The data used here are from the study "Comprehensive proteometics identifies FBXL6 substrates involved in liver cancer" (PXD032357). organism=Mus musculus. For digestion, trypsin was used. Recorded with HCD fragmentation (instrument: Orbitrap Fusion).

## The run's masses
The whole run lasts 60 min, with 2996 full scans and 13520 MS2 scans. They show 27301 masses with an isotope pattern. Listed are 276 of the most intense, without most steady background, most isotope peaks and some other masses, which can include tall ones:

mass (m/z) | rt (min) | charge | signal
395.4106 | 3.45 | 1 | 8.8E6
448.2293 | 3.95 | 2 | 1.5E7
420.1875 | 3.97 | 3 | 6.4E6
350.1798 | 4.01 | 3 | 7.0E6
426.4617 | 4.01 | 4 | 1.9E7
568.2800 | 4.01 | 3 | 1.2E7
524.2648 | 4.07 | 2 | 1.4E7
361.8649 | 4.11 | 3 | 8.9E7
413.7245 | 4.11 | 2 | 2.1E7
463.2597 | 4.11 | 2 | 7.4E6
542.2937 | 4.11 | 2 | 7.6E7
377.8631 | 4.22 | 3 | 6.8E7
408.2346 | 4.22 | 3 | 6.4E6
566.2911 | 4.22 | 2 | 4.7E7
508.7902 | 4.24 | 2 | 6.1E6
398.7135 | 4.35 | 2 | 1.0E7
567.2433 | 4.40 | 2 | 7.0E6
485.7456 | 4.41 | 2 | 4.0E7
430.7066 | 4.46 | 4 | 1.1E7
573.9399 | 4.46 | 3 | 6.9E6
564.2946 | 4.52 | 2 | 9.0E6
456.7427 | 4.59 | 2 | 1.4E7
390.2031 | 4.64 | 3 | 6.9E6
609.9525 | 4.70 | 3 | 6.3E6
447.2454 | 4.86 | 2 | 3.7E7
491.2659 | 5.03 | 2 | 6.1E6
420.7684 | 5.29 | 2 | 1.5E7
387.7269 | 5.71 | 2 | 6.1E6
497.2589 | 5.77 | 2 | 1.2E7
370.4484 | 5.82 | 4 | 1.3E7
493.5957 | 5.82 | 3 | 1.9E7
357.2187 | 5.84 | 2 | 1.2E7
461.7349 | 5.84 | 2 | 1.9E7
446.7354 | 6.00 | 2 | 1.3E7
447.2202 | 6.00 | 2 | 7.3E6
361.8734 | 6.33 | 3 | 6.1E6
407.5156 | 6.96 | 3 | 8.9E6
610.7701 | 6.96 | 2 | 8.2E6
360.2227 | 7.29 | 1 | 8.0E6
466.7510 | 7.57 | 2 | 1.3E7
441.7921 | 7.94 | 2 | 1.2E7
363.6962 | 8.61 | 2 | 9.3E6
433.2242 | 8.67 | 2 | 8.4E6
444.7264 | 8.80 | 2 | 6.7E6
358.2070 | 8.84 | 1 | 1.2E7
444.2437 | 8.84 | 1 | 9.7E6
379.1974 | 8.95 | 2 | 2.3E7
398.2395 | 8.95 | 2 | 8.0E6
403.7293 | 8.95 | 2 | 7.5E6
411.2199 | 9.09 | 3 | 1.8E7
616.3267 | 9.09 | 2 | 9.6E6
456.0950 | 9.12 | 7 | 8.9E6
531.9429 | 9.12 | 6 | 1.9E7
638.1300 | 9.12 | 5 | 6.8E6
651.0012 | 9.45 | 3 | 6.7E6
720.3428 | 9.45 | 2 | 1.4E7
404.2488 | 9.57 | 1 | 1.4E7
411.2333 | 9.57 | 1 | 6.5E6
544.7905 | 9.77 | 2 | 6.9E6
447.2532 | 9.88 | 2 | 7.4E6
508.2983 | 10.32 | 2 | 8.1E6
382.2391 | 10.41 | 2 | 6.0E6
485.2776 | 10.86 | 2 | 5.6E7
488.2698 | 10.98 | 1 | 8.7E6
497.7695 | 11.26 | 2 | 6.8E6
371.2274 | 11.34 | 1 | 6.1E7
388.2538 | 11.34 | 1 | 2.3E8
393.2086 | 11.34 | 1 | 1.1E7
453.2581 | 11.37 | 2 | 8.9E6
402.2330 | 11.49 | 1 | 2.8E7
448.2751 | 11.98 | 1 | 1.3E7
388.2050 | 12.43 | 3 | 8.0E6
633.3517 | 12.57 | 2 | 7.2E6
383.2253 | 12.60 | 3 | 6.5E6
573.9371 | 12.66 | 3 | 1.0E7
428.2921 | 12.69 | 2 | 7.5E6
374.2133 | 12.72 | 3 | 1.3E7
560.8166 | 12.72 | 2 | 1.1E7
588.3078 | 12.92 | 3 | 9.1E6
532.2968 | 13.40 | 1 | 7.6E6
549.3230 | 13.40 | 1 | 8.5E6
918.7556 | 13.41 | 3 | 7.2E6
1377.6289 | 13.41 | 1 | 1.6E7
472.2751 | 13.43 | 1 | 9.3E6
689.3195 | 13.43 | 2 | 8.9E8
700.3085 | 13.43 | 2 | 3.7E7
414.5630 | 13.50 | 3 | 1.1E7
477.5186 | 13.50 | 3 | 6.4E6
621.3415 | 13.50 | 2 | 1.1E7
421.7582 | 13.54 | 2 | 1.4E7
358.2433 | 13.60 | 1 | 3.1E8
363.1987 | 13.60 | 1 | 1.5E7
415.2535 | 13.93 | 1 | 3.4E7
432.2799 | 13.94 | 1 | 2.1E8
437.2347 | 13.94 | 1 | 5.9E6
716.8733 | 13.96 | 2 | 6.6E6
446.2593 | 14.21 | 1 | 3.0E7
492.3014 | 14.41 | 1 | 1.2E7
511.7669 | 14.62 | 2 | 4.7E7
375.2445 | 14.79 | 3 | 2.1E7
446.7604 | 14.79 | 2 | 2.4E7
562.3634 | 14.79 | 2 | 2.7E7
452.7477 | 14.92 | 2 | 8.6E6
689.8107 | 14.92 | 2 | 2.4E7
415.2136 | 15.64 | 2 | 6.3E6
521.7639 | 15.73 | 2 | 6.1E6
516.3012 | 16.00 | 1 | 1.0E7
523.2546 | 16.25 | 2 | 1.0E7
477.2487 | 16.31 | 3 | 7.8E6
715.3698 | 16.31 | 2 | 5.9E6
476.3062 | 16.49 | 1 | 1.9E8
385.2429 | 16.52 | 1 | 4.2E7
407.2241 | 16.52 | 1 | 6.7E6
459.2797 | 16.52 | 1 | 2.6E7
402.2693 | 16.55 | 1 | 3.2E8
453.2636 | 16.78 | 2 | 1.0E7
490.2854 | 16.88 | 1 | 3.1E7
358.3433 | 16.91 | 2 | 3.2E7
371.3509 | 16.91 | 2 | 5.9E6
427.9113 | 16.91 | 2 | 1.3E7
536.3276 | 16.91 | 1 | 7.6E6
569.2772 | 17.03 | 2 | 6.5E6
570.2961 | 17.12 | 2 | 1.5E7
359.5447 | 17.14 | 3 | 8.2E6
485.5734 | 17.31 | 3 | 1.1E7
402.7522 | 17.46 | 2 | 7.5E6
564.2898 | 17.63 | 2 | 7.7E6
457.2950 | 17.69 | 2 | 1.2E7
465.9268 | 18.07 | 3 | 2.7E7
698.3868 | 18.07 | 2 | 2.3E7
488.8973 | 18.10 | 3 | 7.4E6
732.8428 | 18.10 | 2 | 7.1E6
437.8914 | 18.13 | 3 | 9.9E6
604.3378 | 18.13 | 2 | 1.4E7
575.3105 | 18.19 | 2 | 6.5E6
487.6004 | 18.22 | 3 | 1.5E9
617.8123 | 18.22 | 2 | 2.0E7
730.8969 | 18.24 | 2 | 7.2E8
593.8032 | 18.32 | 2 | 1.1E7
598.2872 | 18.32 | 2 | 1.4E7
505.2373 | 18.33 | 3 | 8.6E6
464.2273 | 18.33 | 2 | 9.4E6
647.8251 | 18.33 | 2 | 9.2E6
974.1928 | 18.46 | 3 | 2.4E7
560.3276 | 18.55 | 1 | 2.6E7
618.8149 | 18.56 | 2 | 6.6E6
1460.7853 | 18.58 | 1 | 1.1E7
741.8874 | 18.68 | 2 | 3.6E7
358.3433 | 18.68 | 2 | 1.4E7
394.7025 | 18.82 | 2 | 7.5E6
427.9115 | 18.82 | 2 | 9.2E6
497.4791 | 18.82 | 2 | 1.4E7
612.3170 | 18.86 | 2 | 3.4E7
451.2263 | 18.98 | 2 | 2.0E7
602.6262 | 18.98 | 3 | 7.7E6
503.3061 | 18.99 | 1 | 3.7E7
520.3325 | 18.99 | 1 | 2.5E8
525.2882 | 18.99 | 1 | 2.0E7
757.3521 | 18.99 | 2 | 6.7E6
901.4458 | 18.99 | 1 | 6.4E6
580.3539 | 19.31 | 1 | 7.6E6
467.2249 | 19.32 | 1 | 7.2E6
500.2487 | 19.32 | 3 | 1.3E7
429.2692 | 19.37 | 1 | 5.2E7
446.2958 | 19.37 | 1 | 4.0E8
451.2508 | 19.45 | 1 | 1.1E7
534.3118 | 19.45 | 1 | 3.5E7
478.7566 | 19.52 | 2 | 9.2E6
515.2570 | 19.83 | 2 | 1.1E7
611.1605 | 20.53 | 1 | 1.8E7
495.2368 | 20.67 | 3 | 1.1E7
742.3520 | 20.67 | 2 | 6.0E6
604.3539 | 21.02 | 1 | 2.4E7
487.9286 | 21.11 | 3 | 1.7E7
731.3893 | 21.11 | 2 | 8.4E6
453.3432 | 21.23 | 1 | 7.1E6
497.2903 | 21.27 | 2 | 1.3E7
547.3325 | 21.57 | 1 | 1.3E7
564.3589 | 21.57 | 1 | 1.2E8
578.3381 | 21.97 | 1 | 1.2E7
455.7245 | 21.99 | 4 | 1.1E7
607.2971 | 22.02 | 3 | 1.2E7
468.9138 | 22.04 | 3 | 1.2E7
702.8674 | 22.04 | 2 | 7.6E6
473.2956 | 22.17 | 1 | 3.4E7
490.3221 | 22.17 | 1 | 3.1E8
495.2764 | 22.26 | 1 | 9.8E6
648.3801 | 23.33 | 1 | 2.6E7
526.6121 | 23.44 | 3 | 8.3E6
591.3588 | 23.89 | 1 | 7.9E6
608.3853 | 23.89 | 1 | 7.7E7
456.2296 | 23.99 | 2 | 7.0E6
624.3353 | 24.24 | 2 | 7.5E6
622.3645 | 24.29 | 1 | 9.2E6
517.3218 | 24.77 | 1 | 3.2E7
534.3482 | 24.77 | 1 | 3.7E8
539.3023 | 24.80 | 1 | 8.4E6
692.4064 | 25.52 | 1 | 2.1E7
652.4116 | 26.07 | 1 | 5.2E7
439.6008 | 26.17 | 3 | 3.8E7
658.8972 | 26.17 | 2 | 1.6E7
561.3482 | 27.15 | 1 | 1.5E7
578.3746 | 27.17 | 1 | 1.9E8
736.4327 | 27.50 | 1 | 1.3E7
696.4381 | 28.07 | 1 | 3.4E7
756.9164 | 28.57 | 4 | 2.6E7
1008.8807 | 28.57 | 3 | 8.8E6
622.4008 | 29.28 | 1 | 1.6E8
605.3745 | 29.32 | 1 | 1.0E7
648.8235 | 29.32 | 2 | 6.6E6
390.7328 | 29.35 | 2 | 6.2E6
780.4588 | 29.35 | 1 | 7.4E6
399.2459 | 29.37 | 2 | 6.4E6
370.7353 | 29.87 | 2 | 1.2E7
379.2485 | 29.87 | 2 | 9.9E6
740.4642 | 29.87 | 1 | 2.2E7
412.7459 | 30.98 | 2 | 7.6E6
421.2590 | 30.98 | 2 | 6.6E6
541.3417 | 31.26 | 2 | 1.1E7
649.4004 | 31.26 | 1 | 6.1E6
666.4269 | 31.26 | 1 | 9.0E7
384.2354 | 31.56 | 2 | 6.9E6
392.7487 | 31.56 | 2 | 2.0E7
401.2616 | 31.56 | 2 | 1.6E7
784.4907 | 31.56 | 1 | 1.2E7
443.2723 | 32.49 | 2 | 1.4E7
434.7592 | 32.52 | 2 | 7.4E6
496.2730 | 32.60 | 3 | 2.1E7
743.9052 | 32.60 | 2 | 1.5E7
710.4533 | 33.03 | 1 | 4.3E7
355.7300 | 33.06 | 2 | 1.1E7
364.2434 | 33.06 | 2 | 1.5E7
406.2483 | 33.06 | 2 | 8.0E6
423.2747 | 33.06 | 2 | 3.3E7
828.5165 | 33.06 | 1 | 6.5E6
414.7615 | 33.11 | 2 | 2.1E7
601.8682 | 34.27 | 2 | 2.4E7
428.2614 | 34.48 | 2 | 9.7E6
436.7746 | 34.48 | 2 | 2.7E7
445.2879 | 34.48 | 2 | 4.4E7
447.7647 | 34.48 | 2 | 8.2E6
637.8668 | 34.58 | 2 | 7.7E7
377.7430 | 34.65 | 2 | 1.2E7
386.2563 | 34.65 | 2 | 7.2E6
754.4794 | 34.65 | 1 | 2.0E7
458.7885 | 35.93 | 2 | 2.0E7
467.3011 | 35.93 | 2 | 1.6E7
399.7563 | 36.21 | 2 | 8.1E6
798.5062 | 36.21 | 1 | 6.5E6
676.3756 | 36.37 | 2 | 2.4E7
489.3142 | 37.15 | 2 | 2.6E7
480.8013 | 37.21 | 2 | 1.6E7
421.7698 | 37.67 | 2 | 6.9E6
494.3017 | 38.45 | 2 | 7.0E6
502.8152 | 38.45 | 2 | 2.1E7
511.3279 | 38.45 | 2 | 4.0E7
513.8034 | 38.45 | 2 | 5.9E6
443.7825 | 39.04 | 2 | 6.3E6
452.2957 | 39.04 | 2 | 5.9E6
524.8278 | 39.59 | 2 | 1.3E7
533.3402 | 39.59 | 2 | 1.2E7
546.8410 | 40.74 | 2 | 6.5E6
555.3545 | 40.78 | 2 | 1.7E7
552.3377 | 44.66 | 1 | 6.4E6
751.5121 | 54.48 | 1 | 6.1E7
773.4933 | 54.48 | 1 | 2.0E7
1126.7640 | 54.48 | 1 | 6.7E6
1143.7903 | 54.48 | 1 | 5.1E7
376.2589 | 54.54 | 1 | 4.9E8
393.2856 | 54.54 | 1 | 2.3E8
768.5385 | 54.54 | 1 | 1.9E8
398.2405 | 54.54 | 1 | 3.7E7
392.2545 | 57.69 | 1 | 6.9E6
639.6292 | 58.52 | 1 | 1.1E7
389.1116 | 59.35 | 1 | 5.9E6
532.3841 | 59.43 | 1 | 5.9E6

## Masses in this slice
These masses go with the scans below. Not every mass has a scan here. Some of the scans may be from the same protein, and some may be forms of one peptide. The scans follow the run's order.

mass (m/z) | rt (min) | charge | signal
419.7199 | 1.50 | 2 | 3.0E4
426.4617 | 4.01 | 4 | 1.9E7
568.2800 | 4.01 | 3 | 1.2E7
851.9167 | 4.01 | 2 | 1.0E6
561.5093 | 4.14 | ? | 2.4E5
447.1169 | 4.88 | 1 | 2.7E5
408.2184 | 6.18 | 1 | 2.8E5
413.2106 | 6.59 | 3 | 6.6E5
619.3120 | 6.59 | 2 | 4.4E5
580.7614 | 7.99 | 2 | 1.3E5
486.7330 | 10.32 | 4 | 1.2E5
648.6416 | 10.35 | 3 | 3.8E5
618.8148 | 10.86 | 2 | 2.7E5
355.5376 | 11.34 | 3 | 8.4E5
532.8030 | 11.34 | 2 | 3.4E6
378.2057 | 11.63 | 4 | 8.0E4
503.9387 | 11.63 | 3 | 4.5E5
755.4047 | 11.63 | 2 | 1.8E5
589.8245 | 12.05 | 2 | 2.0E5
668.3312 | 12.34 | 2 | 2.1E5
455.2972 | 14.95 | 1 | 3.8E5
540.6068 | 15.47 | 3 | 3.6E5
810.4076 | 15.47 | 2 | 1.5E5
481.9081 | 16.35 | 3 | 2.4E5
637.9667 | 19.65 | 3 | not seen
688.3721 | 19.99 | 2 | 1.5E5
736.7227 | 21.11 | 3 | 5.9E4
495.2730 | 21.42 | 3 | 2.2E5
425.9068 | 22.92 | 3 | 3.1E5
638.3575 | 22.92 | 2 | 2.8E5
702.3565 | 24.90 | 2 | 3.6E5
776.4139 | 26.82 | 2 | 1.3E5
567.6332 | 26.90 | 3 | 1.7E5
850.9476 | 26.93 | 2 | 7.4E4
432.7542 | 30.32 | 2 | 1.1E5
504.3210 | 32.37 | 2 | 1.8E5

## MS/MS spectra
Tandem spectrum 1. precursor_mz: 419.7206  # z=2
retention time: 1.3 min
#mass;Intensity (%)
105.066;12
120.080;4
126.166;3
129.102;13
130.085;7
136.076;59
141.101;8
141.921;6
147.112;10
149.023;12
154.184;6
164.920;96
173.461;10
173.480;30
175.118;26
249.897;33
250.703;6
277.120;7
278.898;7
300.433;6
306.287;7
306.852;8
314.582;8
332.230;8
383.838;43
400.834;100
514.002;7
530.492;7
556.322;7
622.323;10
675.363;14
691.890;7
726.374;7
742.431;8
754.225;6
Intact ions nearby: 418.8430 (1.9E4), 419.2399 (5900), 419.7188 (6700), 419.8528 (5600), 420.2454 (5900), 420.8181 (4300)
Peptide: unidentified

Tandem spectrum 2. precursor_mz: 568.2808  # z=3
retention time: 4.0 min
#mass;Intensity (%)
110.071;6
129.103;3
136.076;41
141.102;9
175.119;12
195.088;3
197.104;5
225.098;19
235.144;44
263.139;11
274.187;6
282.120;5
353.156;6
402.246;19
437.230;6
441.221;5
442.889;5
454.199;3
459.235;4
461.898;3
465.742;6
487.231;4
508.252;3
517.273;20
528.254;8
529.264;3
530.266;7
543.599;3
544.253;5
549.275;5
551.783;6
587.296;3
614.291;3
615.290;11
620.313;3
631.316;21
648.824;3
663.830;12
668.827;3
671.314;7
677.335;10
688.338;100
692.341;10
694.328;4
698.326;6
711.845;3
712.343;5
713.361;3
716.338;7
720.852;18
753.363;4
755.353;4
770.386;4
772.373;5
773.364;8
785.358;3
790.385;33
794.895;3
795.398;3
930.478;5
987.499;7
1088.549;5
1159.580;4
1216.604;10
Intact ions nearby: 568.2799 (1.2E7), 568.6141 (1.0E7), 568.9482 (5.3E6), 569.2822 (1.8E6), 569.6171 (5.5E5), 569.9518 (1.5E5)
Peptide: YVSHGATGK[GG]GNDQVR
Confidence in the match: 0.99
Also possible: -
Annotated peaks:
y1: 175.119
y2: 274.187
y3: 402.246
y4: 517.273
y5: 631.316
y6: 688.338
y7: 930.478
y7(2+): 465.742
y8: 987.499
y9: 1088.549
y10: 1159.580
y11: 1216.604
y12(2+): 677.335
y13(2+): 720.852
y14(2+): 770.386
b2: 263.139
b4: 487.231
b5: 544.253
b6: 615.290
b7: 716.338
b8: 773.364
b9(2+): 508.252
y5-NH3: 614.291
y6-NH3: 671.314
y12-NH3(2+): 668.827
y13-H2O(2+): 711.845
y13-NH3(2+): 712.343
b7-H2O: 698.326
b8-H2O: 755.353
b10-NH3(2+): 528.254
a2: 235.144
a4: 459.235
a6: 587.296
int(HG): 195.088
int(SH-CO): 197.104
int(SH): 225.098
int(SHG): 282.120
int(SHGA): 353.156
immonium H: 110.071
immonium Y: 136.076

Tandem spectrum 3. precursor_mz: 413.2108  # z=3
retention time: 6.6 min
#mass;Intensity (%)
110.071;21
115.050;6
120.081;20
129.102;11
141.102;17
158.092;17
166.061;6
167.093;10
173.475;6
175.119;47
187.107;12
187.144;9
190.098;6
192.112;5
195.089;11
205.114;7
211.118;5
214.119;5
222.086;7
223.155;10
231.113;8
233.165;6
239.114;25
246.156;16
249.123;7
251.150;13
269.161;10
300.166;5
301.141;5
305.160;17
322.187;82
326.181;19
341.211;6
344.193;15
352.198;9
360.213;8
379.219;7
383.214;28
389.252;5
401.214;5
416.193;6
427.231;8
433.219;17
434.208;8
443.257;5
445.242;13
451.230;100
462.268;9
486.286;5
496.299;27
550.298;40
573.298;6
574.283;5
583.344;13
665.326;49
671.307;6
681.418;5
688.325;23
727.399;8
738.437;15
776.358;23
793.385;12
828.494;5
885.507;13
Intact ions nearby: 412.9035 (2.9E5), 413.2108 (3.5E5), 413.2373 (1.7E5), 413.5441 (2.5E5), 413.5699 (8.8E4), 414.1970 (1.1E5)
Peptide: K[GG]TTQDVEFR
Confidence in the match: 0.99
Also possible: -
Annotated peaks:
y1: 175.119
y2: 322.187
y3: 451.230
y4: 550.298
y5: 665.326
y6: 793.385
b2: 344.193
b3: 445.242
b4: 573.298
b5: 688.325
y1-NH3: 158.092
y2-NH3: 305.160
y3-H2O: 433.219
y3-NH3: 434.208
y6-NH3: 776.358
b2-H2O: 326.181
b3-H2O: 427.231
b3-H2O(2+): 214.119
immonium F: 120.081

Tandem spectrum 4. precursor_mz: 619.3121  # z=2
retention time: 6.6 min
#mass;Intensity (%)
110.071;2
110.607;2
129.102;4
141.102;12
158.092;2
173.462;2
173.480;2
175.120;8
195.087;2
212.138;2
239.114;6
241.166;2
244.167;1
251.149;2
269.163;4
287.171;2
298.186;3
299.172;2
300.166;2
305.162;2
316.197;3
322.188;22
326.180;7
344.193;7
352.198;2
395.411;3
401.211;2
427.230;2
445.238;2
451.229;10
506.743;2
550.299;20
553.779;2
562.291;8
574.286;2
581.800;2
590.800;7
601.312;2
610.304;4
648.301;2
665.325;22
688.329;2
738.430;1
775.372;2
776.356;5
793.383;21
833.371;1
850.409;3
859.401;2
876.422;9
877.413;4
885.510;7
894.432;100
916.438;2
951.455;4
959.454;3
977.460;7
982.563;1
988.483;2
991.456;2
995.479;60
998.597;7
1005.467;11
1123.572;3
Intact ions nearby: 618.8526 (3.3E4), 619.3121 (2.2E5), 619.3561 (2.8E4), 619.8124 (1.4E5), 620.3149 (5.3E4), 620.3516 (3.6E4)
Same neutral mass as scan 3, at another charge and at about the same time. Shared peaks include that scan's b3, b5, y1, y2, y3, y4, y5 and y6.
Peptide: K[GG]TTQDVEFR
Confidence in the match: 0.99
Also possible: -
Annotated peaks:
y1: 175.120
y2: 322.188
y3: 451.229
y4: 550.299
y5: 665.325
y6: 793.383
y7: 894.432
y8: 995.479
b2: 344.193
b3: 445.238
b5: 688.329
b7: 916.438
y1-NH3: 158.092
y2-NH3: 305.162
y5-NH3: 648.301
y6-H2O: 775.372
y6-NH3: 776.356
y7-H2O: 876.422
y7-NH3: 877.413
y8-H2O: 977.460
b2-H2O: 326.180
b3-H2O: 427.230
a2: 316.197
parent-H2O(2+): 610.304

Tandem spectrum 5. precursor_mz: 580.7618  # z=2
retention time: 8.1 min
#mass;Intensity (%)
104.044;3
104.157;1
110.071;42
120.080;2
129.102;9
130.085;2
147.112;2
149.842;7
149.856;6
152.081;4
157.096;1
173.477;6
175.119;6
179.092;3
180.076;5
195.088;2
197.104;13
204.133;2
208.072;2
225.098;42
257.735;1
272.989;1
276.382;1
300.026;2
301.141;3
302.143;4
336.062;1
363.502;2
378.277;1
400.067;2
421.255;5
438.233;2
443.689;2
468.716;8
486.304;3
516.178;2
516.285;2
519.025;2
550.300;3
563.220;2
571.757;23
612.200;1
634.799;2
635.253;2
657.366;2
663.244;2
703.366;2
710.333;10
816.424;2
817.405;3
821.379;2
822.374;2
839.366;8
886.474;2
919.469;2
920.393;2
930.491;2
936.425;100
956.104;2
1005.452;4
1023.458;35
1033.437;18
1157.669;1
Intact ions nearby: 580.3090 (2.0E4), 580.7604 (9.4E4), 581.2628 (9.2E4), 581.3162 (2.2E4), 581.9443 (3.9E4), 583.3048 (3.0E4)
Peptide: HSPEC[Carbamidomethyl]EFVR
Confidence in the match: 0.99
Also possible: -
Annotated peaks:
y1: 175.119
y3: 421.255
y4: 550.300
y5: 710.333
y6: 839.366
y7: 936.425
y7(2+): 468.716
y8: 1023.458
b2: 225.098
y8-H2O: 1005.452
a2: 197.104
parent-H2O(2+): 571.757
int(PEC[Carbamidomethyl]E): 516.178
int(PEC[Carbamidomethyl]EF): 663.244
immonium H: 110.071
immonium F: 120.080

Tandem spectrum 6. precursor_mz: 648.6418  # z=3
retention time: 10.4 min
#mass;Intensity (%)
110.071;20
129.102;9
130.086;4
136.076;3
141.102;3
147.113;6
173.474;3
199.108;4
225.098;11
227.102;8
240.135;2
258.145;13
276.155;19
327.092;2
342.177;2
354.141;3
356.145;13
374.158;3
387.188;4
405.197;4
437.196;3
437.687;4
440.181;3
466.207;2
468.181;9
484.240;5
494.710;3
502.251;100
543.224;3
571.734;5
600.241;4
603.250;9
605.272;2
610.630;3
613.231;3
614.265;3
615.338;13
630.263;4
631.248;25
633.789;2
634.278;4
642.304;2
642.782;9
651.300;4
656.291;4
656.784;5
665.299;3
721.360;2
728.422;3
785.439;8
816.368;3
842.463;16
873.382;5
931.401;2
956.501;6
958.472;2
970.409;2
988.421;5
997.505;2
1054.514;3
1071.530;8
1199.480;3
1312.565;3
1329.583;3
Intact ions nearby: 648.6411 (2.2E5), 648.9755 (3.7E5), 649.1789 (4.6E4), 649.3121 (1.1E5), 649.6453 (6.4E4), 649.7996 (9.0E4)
Peptide: HSENYK[GG]DNGGLIPEEK
Confidence in the match: 0.99
Also possible: -
Annotated peaks:
y1: 147.113
y2: 276.155
y3: 405.197
y4: 502.251
y5: 615.338
y6: 728.422
y7: 785.439
y8: 842.463
y9: 956.501
y10: 1071.530
b2: 225.098
b3: 354.141
b4: 468.181
b5: 631.248
b6: 873.382
b6(2+): 437.196
b7: 988.421
b7(2+): 494.710
b11: 1329.583
b11(2+): 665.299
y1-H2O: 129.102
y1-NH3: 130.086
y2-H2O: 258.145
y3-H2O: 387.188
y4-H2O: 484.240
y10-NH3: 1054.514
b5-H2O: 613.231
b7-H2O: 970.409
b8-NH3(2+): 543.224
b9-NH3(2+): 571.734
b10-NH3: 1199.480
b10-NH3(2+): 600.241
b11-NH3: 1312.565
b11-H2O(2+): 656.291
b11-NH3(2+): 656.784
a5: 603.250
int(PE-CO): 199.108
int(PE): 227.102
int(NGGL): 342.177
int(PEE): 356.145
immonium H: 110.071
immonium Y: 136.076

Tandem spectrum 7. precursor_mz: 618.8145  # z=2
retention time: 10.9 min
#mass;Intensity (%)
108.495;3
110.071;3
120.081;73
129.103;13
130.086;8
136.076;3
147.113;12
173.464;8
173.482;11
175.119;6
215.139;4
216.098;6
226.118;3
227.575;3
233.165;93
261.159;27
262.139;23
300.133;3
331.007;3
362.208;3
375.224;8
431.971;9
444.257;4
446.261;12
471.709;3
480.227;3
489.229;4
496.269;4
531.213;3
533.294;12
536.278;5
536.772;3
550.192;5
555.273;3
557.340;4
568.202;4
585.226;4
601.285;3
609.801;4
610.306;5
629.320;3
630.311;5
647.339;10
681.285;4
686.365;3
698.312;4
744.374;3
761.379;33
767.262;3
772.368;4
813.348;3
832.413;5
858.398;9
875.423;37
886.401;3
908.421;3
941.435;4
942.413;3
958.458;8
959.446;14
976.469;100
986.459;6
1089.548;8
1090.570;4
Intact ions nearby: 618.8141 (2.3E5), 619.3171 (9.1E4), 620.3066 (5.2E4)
Peptide: FLTNNNSAIDK
Confidence in the match: 0.99
Also possible: -
Annotated peaks:
y1: 147.113
y2: 262.139
y3: 375.224
y4: 446.261
y5: 533.294
y6: 647.339
y7: 761.379
y8: 875.423
y9: 976.469
y10: 1089.548
b2: 261.159
b3: 362.208
y1-H2O: 129.103
y1-NH3: 130.086
y6-H2O: 629.320
y6-NH3: 630.311
y8-NH3: 858.398
y9-NH3: 959.446
y9-NH3(2+): 480.227
y10-H2O(2+): 536.278
y10-NH3(2+): 536.772
b9-NH3: 958.458
a2: 233.165
parent-NH3(2+): 610.306
int(LT): 215.139
int(TN): 216.098
immonium F: 120.081

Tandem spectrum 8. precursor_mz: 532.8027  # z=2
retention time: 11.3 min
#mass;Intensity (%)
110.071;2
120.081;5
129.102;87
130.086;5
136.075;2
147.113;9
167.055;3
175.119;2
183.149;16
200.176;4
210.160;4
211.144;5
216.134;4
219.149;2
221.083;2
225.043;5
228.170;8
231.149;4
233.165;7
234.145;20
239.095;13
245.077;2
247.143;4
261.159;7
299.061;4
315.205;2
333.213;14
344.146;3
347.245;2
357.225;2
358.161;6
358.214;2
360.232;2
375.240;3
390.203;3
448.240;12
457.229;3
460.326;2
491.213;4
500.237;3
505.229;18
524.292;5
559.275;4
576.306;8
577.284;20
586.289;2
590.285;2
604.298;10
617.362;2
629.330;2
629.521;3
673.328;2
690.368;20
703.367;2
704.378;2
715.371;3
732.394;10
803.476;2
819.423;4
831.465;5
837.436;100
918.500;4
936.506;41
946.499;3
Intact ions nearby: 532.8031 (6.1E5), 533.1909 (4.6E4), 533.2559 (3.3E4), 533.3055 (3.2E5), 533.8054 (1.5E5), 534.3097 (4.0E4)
Peptide: KVFIEDVSK
Confidence in the match: 0.99
Also possible: -
Annotated peaks:
y1: 147.113
y2: 234.145
y3: 333.213
y4: 448.240
y5: 577.284
y6: 690.368
y7: 837.436
y8: 936.506
b2: 228.170
b3: 375.240
b5: 617.362
b6: 732.394
b7: 831.465
b8: 918.500
y1-H2O: 129.102
y1-NH3: 130.086
y2-H2O: 216.134
y3-H2O: 315.205
y5-H2O: 559.275
y7-H2O: 819.423
b2-H2O: 210.160
b2-NH3: 211.144
b3-H2O: 357.225
b3-NH3: 358.214
b6-NH3: 715.371
a2: 200.176
a3: 347.245
parent-NH3(2+): 524.292
int(VF-CO): 219.149
int(FI-CO): 233.165
int(ED): 245.077
int(VF): 247.143
int(FI): 261.159
int(EDV): 344.146
int(IED): 358.161
int(FIE): 390.203
int(IEDV): 457.229
int(FIED): 505.229
immonium F: 120.081

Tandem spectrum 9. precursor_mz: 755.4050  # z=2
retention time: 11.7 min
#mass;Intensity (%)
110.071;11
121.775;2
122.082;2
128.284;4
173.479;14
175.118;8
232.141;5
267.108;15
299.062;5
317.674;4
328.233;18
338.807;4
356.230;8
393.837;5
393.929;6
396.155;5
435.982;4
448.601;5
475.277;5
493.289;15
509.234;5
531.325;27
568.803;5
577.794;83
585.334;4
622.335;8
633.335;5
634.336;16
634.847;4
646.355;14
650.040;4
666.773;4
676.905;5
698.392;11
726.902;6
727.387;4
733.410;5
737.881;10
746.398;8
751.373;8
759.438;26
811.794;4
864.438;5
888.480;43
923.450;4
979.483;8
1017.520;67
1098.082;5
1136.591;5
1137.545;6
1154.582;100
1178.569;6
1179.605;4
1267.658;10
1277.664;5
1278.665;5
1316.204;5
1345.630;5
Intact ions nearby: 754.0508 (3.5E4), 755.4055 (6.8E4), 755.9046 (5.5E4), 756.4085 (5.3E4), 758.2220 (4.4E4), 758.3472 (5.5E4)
Peptide: K[GG]IHEELDTVVGR
Confidence in the match: 0.99
Also possible: -
Annotated peaks:
y1: 175.118
y2: 232.141
y5: 531.325
y6: 646.355
y7: 759.438
y8: 888.480
y9: 1017.520
y10: 1154.582
y10(2+): 577.794
y11: 1267.658
y11(2+): 634.336
b2: 356.230
b3: 493.289
b4: 622.335
b5: 751.373
b7: 979.483
b9: 1179.605
b10: 1278.665
y10-NH3: 1137.545
b3-H2O: 475.277
a2: 328.233
parent-H2O(2+): 746.398
int(HE): 267.108
int(HEE): 396.155
int(IHEE): 509.234
immonium H: 110.071

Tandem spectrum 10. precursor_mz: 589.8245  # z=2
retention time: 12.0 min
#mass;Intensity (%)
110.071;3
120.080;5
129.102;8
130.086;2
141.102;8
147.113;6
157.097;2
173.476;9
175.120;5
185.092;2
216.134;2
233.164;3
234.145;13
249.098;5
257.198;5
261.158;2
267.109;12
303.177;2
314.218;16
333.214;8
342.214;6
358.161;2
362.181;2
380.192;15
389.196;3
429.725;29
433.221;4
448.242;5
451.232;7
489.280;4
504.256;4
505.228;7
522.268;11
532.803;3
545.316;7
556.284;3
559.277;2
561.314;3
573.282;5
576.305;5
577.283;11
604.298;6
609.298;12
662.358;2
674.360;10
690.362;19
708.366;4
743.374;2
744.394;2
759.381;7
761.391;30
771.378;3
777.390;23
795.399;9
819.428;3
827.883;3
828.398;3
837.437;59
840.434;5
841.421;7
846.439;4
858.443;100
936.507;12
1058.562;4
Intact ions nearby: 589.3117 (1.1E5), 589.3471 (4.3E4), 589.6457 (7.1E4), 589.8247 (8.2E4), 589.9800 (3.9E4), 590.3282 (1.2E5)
Against scan 8, this peptide measures about 114.04 Da heavier. Recurring here: scan 8's y1, y2, y3, y4, y5, y6, y7 and y8. Shifted by that mass: that scan's b2 to 342.214, b3 to 489.280, b6 to 846.439.
Peptide: K[GG]VFIEDVSK
Confidence in the match: 0.99
Also possible: -
Annotated peaks:
y1: 147.113
y2: 234.145
y3: 333.214
y4: 448.242
y5: 577.283
y6: 690.362
y7: 837.437
y8: 936.507
b2: 342.214
b3: 489.280
b6: 846.439
y1-H2O: 129.102
y1-NH3: 130.086
y2-H2O: 216.134
y5-H2O: 559.277
y7-H2O: 819.428
a2: 314.218
int(IED): 358.161
int(FIED): 505.228
immonium F: 120.080

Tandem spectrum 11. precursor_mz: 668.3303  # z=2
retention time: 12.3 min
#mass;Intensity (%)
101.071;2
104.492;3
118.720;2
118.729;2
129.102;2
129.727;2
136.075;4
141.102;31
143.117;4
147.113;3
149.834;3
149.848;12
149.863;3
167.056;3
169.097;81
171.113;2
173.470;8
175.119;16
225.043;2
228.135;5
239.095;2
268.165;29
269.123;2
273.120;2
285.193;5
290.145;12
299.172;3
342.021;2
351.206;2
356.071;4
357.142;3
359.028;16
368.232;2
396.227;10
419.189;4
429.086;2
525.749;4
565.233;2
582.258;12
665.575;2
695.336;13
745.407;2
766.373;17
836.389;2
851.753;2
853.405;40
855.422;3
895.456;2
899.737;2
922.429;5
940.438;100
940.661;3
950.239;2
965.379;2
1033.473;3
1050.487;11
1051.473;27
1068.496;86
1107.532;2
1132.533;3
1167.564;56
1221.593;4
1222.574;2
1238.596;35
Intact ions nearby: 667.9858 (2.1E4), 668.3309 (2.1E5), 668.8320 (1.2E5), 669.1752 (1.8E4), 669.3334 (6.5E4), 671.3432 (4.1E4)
Peptide: PAVQSSALYEDR
Confidence in the match: 0.99
Also possible: -
Annotated peaks:
y1: 175.119
y2: 290.145
y3: 419.189
y4: 582.258
y5: 695.336
y6: 766.373
y7: 853.405
y8: 940.438
y9: 1068.496
y10: 1167.564
y11: 1238.596
b2: 169.097
b3: 268.165
b4: 396.227
y2-NH3: 273.120
y8-H2O: 922.429
y9-H2O: 1050.487
y9-NH3: 1051.473
y9-H2O(2+): 525.749
a2: 141.102
a4: 368.232
int(AV-CO): 143.117
int(AV): 171.113
int(VQ): 228.135
int(AVQ): 299.172
immonium Q: 101.071
immonium Y: 136.075

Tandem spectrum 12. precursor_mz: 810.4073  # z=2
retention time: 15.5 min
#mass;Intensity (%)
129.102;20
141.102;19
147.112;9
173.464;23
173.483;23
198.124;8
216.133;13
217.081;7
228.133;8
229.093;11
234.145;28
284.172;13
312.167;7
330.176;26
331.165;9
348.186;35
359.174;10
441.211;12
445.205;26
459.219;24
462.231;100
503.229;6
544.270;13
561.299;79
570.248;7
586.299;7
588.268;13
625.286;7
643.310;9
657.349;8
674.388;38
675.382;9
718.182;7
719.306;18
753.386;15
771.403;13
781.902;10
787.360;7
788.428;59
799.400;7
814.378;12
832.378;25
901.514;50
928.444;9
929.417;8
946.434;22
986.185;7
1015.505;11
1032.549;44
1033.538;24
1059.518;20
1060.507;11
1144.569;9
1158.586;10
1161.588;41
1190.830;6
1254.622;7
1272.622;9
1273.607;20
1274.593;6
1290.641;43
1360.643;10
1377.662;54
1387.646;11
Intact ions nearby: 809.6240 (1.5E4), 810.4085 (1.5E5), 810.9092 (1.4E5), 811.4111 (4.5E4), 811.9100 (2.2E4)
Peptide: K[GG]SEEMLNIVNNSK
Confidence in the match: 0.99
Also possible: -
Annotated peaks:
y1: 147.112
y2: 234.145
y3: 348.186
y4: 462.231
y5: 561.299
y6: 674.388
y7: 788.428
y8: 901.514
y9: 1032.549
y10: 1161.588
y11: 1290.641
y12: 1377.662
b2: 330.176
b3: 459.219
b4: 588.268
b5: 719.306
b6: 832.378
b7: 946.434
b8: 1059.518
b9: 1158.586
b10: 1272.622
y1-H2O: 129.102
y2-H2O: 216.133
y3-NH3: 331.165
y4-NH3: 445.205
y5-NH3: 544.270
y6-NH3: 657.349
y7-NH3: 771.403
y9-NH3: 1015.505
y10-NH3: 1144.569
y11-NH3: 1273.607
y12-NH3: 1360.643
b2-H2O: 312.167
b3-H2O: 441.211
b4-H2O: 570.248
b6-H2O: 814.378
b7-NH3: 929.417
b10-H2O: 1254.622
int(SE): 217.081
int(LN): 228.133
int(NN): 229.093
int(MLN): 359.174

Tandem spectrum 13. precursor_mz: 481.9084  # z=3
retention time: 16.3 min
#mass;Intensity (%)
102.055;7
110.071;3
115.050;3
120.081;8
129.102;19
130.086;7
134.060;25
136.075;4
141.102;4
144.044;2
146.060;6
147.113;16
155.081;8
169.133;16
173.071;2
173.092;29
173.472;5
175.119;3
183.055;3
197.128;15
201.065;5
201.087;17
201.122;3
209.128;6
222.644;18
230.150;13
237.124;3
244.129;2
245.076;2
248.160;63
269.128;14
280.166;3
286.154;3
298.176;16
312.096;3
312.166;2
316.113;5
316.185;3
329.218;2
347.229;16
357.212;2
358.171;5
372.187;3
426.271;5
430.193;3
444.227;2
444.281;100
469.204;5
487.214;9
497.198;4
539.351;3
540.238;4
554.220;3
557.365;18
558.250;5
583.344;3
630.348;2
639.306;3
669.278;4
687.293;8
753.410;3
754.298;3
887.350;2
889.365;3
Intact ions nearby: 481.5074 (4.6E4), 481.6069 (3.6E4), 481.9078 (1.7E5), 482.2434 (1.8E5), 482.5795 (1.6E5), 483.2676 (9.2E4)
Peptide: no peptide assigned

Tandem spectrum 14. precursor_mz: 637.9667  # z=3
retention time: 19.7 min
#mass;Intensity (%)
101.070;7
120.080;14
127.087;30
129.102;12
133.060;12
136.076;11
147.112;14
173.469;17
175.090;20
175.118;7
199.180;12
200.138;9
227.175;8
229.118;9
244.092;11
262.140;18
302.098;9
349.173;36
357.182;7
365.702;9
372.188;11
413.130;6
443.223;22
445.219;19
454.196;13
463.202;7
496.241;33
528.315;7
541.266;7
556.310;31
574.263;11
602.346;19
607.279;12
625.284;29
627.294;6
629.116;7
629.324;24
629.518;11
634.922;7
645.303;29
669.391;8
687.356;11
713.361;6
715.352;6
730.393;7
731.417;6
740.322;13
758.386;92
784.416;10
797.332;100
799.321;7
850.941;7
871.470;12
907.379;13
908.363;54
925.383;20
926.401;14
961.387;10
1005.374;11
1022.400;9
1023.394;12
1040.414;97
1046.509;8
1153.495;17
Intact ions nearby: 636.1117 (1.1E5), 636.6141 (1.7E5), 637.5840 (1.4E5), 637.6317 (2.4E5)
Peptide: AMK[GG]EALIDQGDEFSDK selected as M+1
Confidence in the match: 0.99
Also possible: -
Annotated peaks:
y1: 147.112
y2: 262.140
y3: 349.173
y3(2+): 175.090
y4: 496.241
y5: 625.284
y6: 740.322
y7: 797.332
y8: 925.383
y8(2+): 463.202
y9: 1040.414
y10: 1153.495
b3: 445.219
b4: 574.263
b5: 645.303
b6: 758.386
b7: 871.470
y1-H2O: 129.102
y5-H2O: 607.279
y8-H2O: 907.379
y8-NH3: 908.363
y8-H2O(2+): 454.196
y9-H2O: 1022.400
y9-NH3: 1023.394
b5-H2O: 627.294
a6: 730.393
int(LI-CO): 199.180
int(LI): 227.175
int(ID): 229.118
int(DQ): 244.092
int(GDE): 302.098
int(K[GG]E): 372.188
int(K[GG]EA): 443.223
int(K[GG]EAL): 556.310
immonium Q: 101.070
immonium F: 120.080

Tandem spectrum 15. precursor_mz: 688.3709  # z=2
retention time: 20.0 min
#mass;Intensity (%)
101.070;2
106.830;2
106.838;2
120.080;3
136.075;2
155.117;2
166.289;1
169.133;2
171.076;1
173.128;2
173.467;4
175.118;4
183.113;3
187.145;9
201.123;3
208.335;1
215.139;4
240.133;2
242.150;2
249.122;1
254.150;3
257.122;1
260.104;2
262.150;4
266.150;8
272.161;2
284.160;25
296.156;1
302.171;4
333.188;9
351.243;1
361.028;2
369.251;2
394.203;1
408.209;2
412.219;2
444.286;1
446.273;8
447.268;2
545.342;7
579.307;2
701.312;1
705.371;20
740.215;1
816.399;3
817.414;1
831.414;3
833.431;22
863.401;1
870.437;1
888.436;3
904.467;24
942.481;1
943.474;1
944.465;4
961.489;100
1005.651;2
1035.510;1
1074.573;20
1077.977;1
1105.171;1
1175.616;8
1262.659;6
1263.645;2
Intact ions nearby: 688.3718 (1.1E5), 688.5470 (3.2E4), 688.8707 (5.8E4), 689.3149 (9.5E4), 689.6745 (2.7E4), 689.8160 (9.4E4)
Peptide: LSTLGAQC[Carbamidomethyl]VIASR
Confidence in the match: 0.99
Also possible: -
Annotated peaks:
y1: 175.118
y2: 262.150
y3: 333.188
y4: 446.273
y5: 545.342
y6: 705.371
y7: 833.431
y8: 904.467
y9: 961.489
y10: 1074.573
y11: 1175.616
y12: 1262.659
b2: 201.123
b3: 302.171
y7-NH3: 816.399
y7-H2O(2+): 408.209
y9-H2O: 943.474
y9-NH3: 944.465
y11-H2O(2+): 579.307
b2-H2O: 183.113
b3-H2O: 284.160
a2: 173.128
int(TL-CO): 187.145
int(TL): 215.139
int(LGA): 242.150
int(TLG-H2O): 254.150
int(C[Carbamidomethyl]V): 260.104
int(TLG): 272.161
immonium Q: 101.070

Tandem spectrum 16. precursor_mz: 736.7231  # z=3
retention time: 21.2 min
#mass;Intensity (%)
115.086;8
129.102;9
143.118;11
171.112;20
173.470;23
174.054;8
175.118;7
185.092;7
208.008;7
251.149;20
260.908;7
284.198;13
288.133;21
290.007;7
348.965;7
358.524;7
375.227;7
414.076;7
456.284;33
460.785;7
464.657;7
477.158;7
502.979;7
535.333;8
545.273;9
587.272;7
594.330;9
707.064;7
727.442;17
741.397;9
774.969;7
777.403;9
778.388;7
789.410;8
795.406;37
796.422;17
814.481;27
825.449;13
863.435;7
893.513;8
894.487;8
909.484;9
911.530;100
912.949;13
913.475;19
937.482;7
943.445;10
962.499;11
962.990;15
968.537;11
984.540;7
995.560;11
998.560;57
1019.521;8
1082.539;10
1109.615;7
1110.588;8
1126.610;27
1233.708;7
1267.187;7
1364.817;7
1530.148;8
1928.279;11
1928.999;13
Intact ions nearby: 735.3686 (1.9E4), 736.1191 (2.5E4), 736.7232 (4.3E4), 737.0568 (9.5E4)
Peptide: AVLVTGADSGFGHGLAK[GG]HLDK selected as M+1
Confidence in the match: 0.85
Also possible: -
Annotated peaks:
y3: 375.227
y6: 825.449
y8: 995.560
y17(2+): 912.949
y18(2+): 962.499
b2: 171.112
b3: 284.198
y1-H2O: 129.102
y14-H2O(2+): 789.410
b9-H2O: 796.422
b19-NH3: 1928.999
a2: 143.118

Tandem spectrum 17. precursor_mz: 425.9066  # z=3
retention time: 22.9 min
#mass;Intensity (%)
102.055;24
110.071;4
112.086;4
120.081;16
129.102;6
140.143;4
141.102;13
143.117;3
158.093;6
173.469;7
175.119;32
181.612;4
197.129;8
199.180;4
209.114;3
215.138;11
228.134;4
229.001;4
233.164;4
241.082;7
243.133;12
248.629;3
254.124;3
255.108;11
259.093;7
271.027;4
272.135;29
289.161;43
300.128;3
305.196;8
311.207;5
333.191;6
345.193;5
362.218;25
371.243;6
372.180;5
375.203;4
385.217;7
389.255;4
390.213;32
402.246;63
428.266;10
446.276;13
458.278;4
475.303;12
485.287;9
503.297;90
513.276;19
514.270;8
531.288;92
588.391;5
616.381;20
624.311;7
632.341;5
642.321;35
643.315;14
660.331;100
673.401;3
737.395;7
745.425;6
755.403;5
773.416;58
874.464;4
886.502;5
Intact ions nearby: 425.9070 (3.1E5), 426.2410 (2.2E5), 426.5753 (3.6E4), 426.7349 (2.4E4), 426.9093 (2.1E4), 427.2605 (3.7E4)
Peptide: K[GG]FILEEINR
Confidence in the match: 0.99
Also possible: -
Annotated peaks:
y1: 175.119
y2: 289.161
y3: 402.246
y4: 531.288
y5: 660.331
y6: 773.416
y7: 886.502
y8(3+): 345.193
b2: 390.213
b3: 503.297
b4: 616.381
b5: 745.425
b6: 874.464
y1-NH3: 158.093
y2-NH3: 272.135
y3-NH3: 385.217
y4-H2O: 513.276
y5-H2O: 642.321
y6-H2O: 755.403
b3-H2O: 485.287
a2: 362.218
a3: 475.303
int(LE-CO): 215.138
int(IN): 228.134
int(EE-H2O): 241.082
int(LE): 243.133
int(EE): 259.093
immonium E: 102.055
immonium R-NH3: 112.086
immonium F: 120.081

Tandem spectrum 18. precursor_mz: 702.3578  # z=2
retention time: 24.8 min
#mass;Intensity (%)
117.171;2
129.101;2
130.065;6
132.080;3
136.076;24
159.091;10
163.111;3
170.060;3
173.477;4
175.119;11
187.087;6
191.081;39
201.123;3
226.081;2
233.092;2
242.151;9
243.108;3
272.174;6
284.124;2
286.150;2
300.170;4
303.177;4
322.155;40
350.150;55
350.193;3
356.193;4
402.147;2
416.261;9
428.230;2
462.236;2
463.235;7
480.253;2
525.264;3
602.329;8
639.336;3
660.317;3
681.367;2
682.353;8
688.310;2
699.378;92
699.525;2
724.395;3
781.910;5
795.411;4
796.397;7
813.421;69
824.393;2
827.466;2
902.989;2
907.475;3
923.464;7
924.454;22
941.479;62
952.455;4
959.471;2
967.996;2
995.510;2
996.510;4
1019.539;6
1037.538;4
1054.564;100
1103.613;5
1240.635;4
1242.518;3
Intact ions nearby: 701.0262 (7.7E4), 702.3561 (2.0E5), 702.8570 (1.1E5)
Peptide: YWLQNPGELQR
Confidence in the match: 0.99
Also possible: -
Annotated peaks:
y1: 175.119
y2: 303.177
y3: 416.261
y5: 602.329
y6: 699.378
y6(2+): 350.193
y7: 813.421
y8: 941.479
y9: 1054.564
y10: 1240.635
b2: 350.150
b3: 463.235
y2-NH3: 286.150
y6-H2O: 681.367
y6-NH3: 682.353
y7-H2O: 795.411
y7-NH3: 796.397
y8-H2O: 923.464
y8-NH3: 924.454
y8-H2O(2+): 462.236
y9-NH3: 1037.538
b5-NH3: 688.310
a2: 322.155
int(LQ): 242.151
int(QN): 243.108
int(WL-CO): 272.174
int(PGE): 284.124
int(WL): 300.170
int(LQN): 356.193
int(WLQ): 428.230
int(PGELQ): 525.264
immonium Y: 136.076
immonium W: 159.091

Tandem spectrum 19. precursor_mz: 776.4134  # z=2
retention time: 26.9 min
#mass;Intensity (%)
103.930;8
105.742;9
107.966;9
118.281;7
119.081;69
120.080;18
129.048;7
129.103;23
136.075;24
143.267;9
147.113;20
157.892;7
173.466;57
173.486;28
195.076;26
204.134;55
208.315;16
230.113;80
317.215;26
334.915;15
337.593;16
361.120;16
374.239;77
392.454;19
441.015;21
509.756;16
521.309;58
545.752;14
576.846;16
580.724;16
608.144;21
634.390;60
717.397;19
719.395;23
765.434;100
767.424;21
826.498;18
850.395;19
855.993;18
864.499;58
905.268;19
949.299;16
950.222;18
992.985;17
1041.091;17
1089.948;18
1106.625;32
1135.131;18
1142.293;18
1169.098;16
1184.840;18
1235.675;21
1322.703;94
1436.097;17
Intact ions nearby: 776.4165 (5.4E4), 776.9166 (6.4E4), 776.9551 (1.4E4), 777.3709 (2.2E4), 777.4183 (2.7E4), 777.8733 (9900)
Peptide: TQSEK[GG]VMLFGLGK
Confidence in the match: 0.99
Also possible: -
Annotated peaks:
y1: 147.113
y2: 204.134
y3: 317.215
y4: 374.239
y5: 521.309
y6: 634.390
y7: 765.434
y8: 864.499
y9: 1106.625
y10: 1235.675
y11: 1322.703
b2: 230.113
y1-H2O: 129.103
immonium F: 120.080

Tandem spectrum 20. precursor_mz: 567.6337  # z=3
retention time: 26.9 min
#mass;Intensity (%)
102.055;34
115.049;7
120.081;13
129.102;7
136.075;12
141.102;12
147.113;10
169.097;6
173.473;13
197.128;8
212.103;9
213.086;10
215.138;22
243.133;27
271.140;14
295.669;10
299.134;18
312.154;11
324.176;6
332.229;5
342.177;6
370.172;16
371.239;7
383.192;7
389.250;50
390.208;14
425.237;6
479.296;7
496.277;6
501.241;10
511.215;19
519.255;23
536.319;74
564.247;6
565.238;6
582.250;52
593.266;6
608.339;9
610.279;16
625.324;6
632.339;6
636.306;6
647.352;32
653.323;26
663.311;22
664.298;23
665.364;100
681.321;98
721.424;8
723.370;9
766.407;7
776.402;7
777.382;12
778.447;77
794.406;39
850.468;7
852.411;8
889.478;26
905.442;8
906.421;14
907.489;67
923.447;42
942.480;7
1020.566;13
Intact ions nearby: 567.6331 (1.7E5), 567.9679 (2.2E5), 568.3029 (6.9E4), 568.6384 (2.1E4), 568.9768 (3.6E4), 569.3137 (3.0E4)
Peptide: APNSPDVLEIEFK[GG]K
Confidence in the match: 0.98
Also possible: -
Annotated peaks:
y1: 147.113
y2: 389.250
y3: 536.319
y4: 665.364
y5: 778.447
y6: 907.489
y7: 1020.566
b2: 169.097
b4: 370.172
b6: 582.250
b7: 681.321
b8: 794.406
b9: 923.447
y1-H2O: 129.102
y2-H2O: 371.239
y4-H2O: 647.352
y4-H2O(2+): 324.176
y6-H2O: 889.478
b6-H2O: 564.247
b7-H2O: 663.311
b7-NH3: 664.298
b8-NH3: 777.382
b9-H2O: 905.442
b9-NH3: 906.421
a2: 141.102
a4: 342.177
a7: 653.323
a8: 766.407
int(PN): 212.103
int(PD): 213.086
int(LE-CO): 215.138
int(LE): 243.133
int(PNS): 299.134
int(PDV): 312.154
int(PDVL): 425.237
int(PNSPD): 511.215
int(EFK[GG]): 519.255
int(PNSPDV): 610.279
int(IEFK[GG]): 632.339
immonium E: 102.055
immonium F: 120.081

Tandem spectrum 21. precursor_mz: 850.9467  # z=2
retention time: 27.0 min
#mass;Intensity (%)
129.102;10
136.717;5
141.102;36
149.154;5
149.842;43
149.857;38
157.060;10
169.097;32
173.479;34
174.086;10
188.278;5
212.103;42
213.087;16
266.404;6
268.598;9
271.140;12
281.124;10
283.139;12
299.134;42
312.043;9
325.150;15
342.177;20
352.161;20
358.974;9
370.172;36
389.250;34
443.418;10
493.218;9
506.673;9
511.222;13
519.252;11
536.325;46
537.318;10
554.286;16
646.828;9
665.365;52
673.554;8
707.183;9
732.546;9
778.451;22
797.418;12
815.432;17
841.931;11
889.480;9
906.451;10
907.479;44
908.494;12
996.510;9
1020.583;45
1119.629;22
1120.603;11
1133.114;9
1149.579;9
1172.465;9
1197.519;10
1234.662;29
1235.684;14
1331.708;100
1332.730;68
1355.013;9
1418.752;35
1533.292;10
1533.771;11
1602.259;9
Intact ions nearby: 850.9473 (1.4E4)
The same neutral mass as scan 20, in a different charge state and at about the same time. Recurring here: scan 20's b2, b4, y2, y3, y4, y5, y6 and y7.
Peptide: APNSPDVLEIEFK[GG]K
Confidence in the match: 0.98
Also possible: -
Annotated peaks:
y2: 389.250
y3: 536.325
y4: 665.365
y5: 778.451
y6: 907.479
y7: 1020.583
y8: 1119.629
y9: 1234.662
y10: 1331.708
y11: 1418.752
y13(2+): 815.432
b2: 169.097
b3: 283.139
b4: 370.172
y1-H2O: 129.102
y6-H2O: 889.480
b4-H2O: 352.161
a2: 141.102
a4: 342.177
parent-H2O(2+): 841.931
int(PN): 212.103
int(PD): 213.087
int(PNS-H2O): 281.124
int(PNS): 299.134
int(EFK[GG]): 519.252

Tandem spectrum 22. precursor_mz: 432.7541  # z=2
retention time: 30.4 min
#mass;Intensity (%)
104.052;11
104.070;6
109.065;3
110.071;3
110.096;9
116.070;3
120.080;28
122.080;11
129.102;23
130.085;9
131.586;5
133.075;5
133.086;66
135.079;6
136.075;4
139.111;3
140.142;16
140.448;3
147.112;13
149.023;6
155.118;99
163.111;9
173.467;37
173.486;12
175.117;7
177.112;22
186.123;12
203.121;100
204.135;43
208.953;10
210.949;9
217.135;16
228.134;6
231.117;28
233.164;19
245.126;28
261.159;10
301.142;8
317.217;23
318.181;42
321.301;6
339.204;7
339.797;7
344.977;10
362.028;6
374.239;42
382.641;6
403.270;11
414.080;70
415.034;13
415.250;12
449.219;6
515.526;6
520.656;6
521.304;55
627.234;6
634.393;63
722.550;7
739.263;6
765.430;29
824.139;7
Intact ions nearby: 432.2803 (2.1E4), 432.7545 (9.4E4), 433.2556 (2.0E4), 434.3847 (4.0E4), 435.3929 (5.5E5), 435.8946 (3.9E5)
Compared with scan 19, this peptide measures about 687.32 Da lighter. Recurring here: scan 19's y1, y2, y3, y4, y5, y6 and y7.
Peptide: VMLFGLGK
Confidence in the match: 0.99
Also possible: -
Annotated peaks:
y1: 147.112
y2: 204.135
y3: 317.217
y4: 374.239
y5: 521.304
y5(2+): 261.159
y6: 634.393
y7: 765.430
b2: 231.117
y1-H2O: 129.102
y1-NH3: 130.085
y2-H2O: 186.123
a2: 203.121
int(GLG): 228.134
int(LFG): 318.181
int(MLFG): 449.219
immonium M: 104.052
immonium F: 120.080

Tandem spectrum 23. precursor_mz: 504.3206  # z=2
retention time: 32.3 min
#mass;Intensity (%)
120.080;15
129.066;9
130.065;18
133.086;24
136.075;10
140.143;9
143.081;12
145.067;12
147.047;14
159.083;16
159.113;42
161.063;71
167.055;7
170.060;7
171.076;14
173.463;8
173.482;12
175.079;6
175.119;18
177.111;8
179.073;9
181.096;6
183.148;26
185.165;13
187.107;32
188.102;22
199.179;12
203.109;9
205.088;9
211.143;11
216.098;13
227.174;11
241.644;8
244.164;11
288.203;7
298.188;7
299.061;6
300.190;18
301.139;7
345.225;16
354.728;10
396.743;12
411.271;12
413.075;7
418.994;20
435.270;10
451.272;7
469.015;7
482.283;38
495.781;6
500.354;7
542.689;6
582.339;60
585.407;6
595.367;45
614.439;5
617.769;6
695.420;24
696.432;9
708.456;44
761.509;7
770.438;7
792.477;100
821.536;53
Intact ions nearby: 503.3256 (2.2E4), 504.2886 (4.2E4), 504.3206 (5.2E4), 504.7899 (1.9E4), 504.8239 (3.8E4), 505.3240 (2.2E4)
Peptide: SVLLLHGIR
Confidence in the match: 0.99
Also possible: -
Annotated peaks:
y1: 175.119
y2: 288.203
y3: 345.225
y4: 482.283
y4(2+): 241.644
y5: 595.367
y5(2+): 298.188
y6: 708.456
y6(2+): 354.728
y7: 821.536
y7(2+): 411.271
b2: 187.107
b3: 300.190
a2: 159.113

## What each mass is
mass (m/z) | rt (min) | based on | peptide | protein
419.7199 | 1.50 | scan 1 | not assigned | -
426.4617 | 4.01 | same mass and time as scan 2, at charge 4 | YVSHGATGK[GG]GNDQVR | Ass1
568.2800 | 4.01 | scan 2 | YVSHGATGK[GG]GNDQVR | Ass1
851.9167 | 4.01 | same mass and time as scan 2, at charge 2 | YVSHGATGK[GG]GNDQVR | Ass1
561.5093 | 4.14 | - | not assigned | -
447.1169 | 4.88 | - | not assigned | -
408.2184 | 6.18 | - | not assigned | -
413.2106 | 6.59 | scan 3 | K[GG]TTQDVEFR | Cyp2c70
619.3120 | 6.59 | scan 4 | K[GG]TTQDVEFR | Cyp2c70
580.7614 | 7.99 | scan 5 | HSPEC[Carbamidomethyl]EFVR | Ass1
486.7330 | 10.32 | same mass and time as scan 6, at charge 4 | HSENYK[GG]DNGGLIPEEK | Cyp1a2
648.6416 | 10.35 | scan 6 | HSENYK[GG]DNGGLIPEEK | Cyp1a2
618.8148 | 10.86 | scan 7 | FLTNNNSAIDK | Cyp1a2
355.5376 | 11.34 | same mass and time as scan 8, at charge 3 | KVFIEDVSK | Ass1
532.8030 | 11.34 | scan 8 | KVFIEDVSK | Ass1
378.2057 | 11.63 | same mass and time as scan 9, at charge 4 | K[GG]IHEELDTVVGR | Cyp1a2
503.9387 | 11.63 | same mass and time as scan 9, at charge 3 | K[GG]IHEELDTVVGR | Cyp1a2
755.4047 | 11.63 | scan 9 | K[GG]IHEELDTVVGR | Cyp1a2
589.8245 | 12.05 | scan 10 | K[GG]VFIEDVSK | Ass1
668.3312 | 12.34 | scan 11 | PAVQSSALYEDR | Ass1
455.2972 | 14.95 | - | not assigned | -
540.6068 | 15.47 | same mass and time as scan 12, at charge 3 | K[GG]SEEMLNIVNNSK | Cyp1a2
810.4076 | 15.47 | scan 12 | K[GG]SEEMLNIVNNSK | Cyp1a2
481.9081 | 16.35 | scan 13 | not assigned | -
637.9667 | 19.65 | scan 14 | AMK[GG]EALIDQGDEFSDK selected as M+1 | Cyp2c70
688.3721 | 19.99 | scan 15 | LSTLGAQC[Carbamidomethyl]VIASR | Decr1
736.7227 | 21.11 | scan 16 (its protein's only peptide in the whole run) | AVLVTGADSGFGHGLAK[GG]HLDK selected as M+1 | Hsd17b2 (rests on one peptide)
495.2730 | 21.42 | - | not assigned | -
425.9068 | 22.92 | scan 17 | K[GG]FILEEINR | Cyp2c70
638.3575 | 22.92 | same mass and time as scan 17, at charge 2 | K[GG]FILEEINR | Cyp2c70
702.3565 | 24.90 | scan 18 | YWLQNPGELQR | Acy3
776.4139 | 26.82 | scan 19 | TQSEK[GG]VMLFGLGK | Cyp1a2
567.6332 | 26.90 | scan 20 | APNSPDVLEIEFK[GG]K | Ass1
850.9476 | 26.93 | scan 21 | APNSPDVLEIEFK[GG]K | Ass1
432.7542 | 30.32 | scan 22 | VMLFGLGK | Cyp1a2
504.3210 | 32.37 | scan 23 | SVLLLHGIR | Abhd14b

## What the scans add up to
- Scans 2, 5, 8, 10, 11, 20 and 21: 5 peptides of Argininosuccinate synthase (Ass1, P16460). These scans cover residues 58-66, 75-86, 113-127, 216-229 and 327-335 of its 412 residues.
- Scans 3, 4, 14 and 17: 3 peptides of Cytochrome P450 2C70 (Cyp2c70, Q91W64). These scans cover residues 82-97, 241-249 and 368-376 of its 489 residues.
- Scans 6, 7, 9, 12, 19 and 22: 6 peptides of Cytochrome P450 1A2 (Cyp1a2, P00186). These scans cover residues 211-223, 289-304, 340-351 and 430-453 of its 513 residues.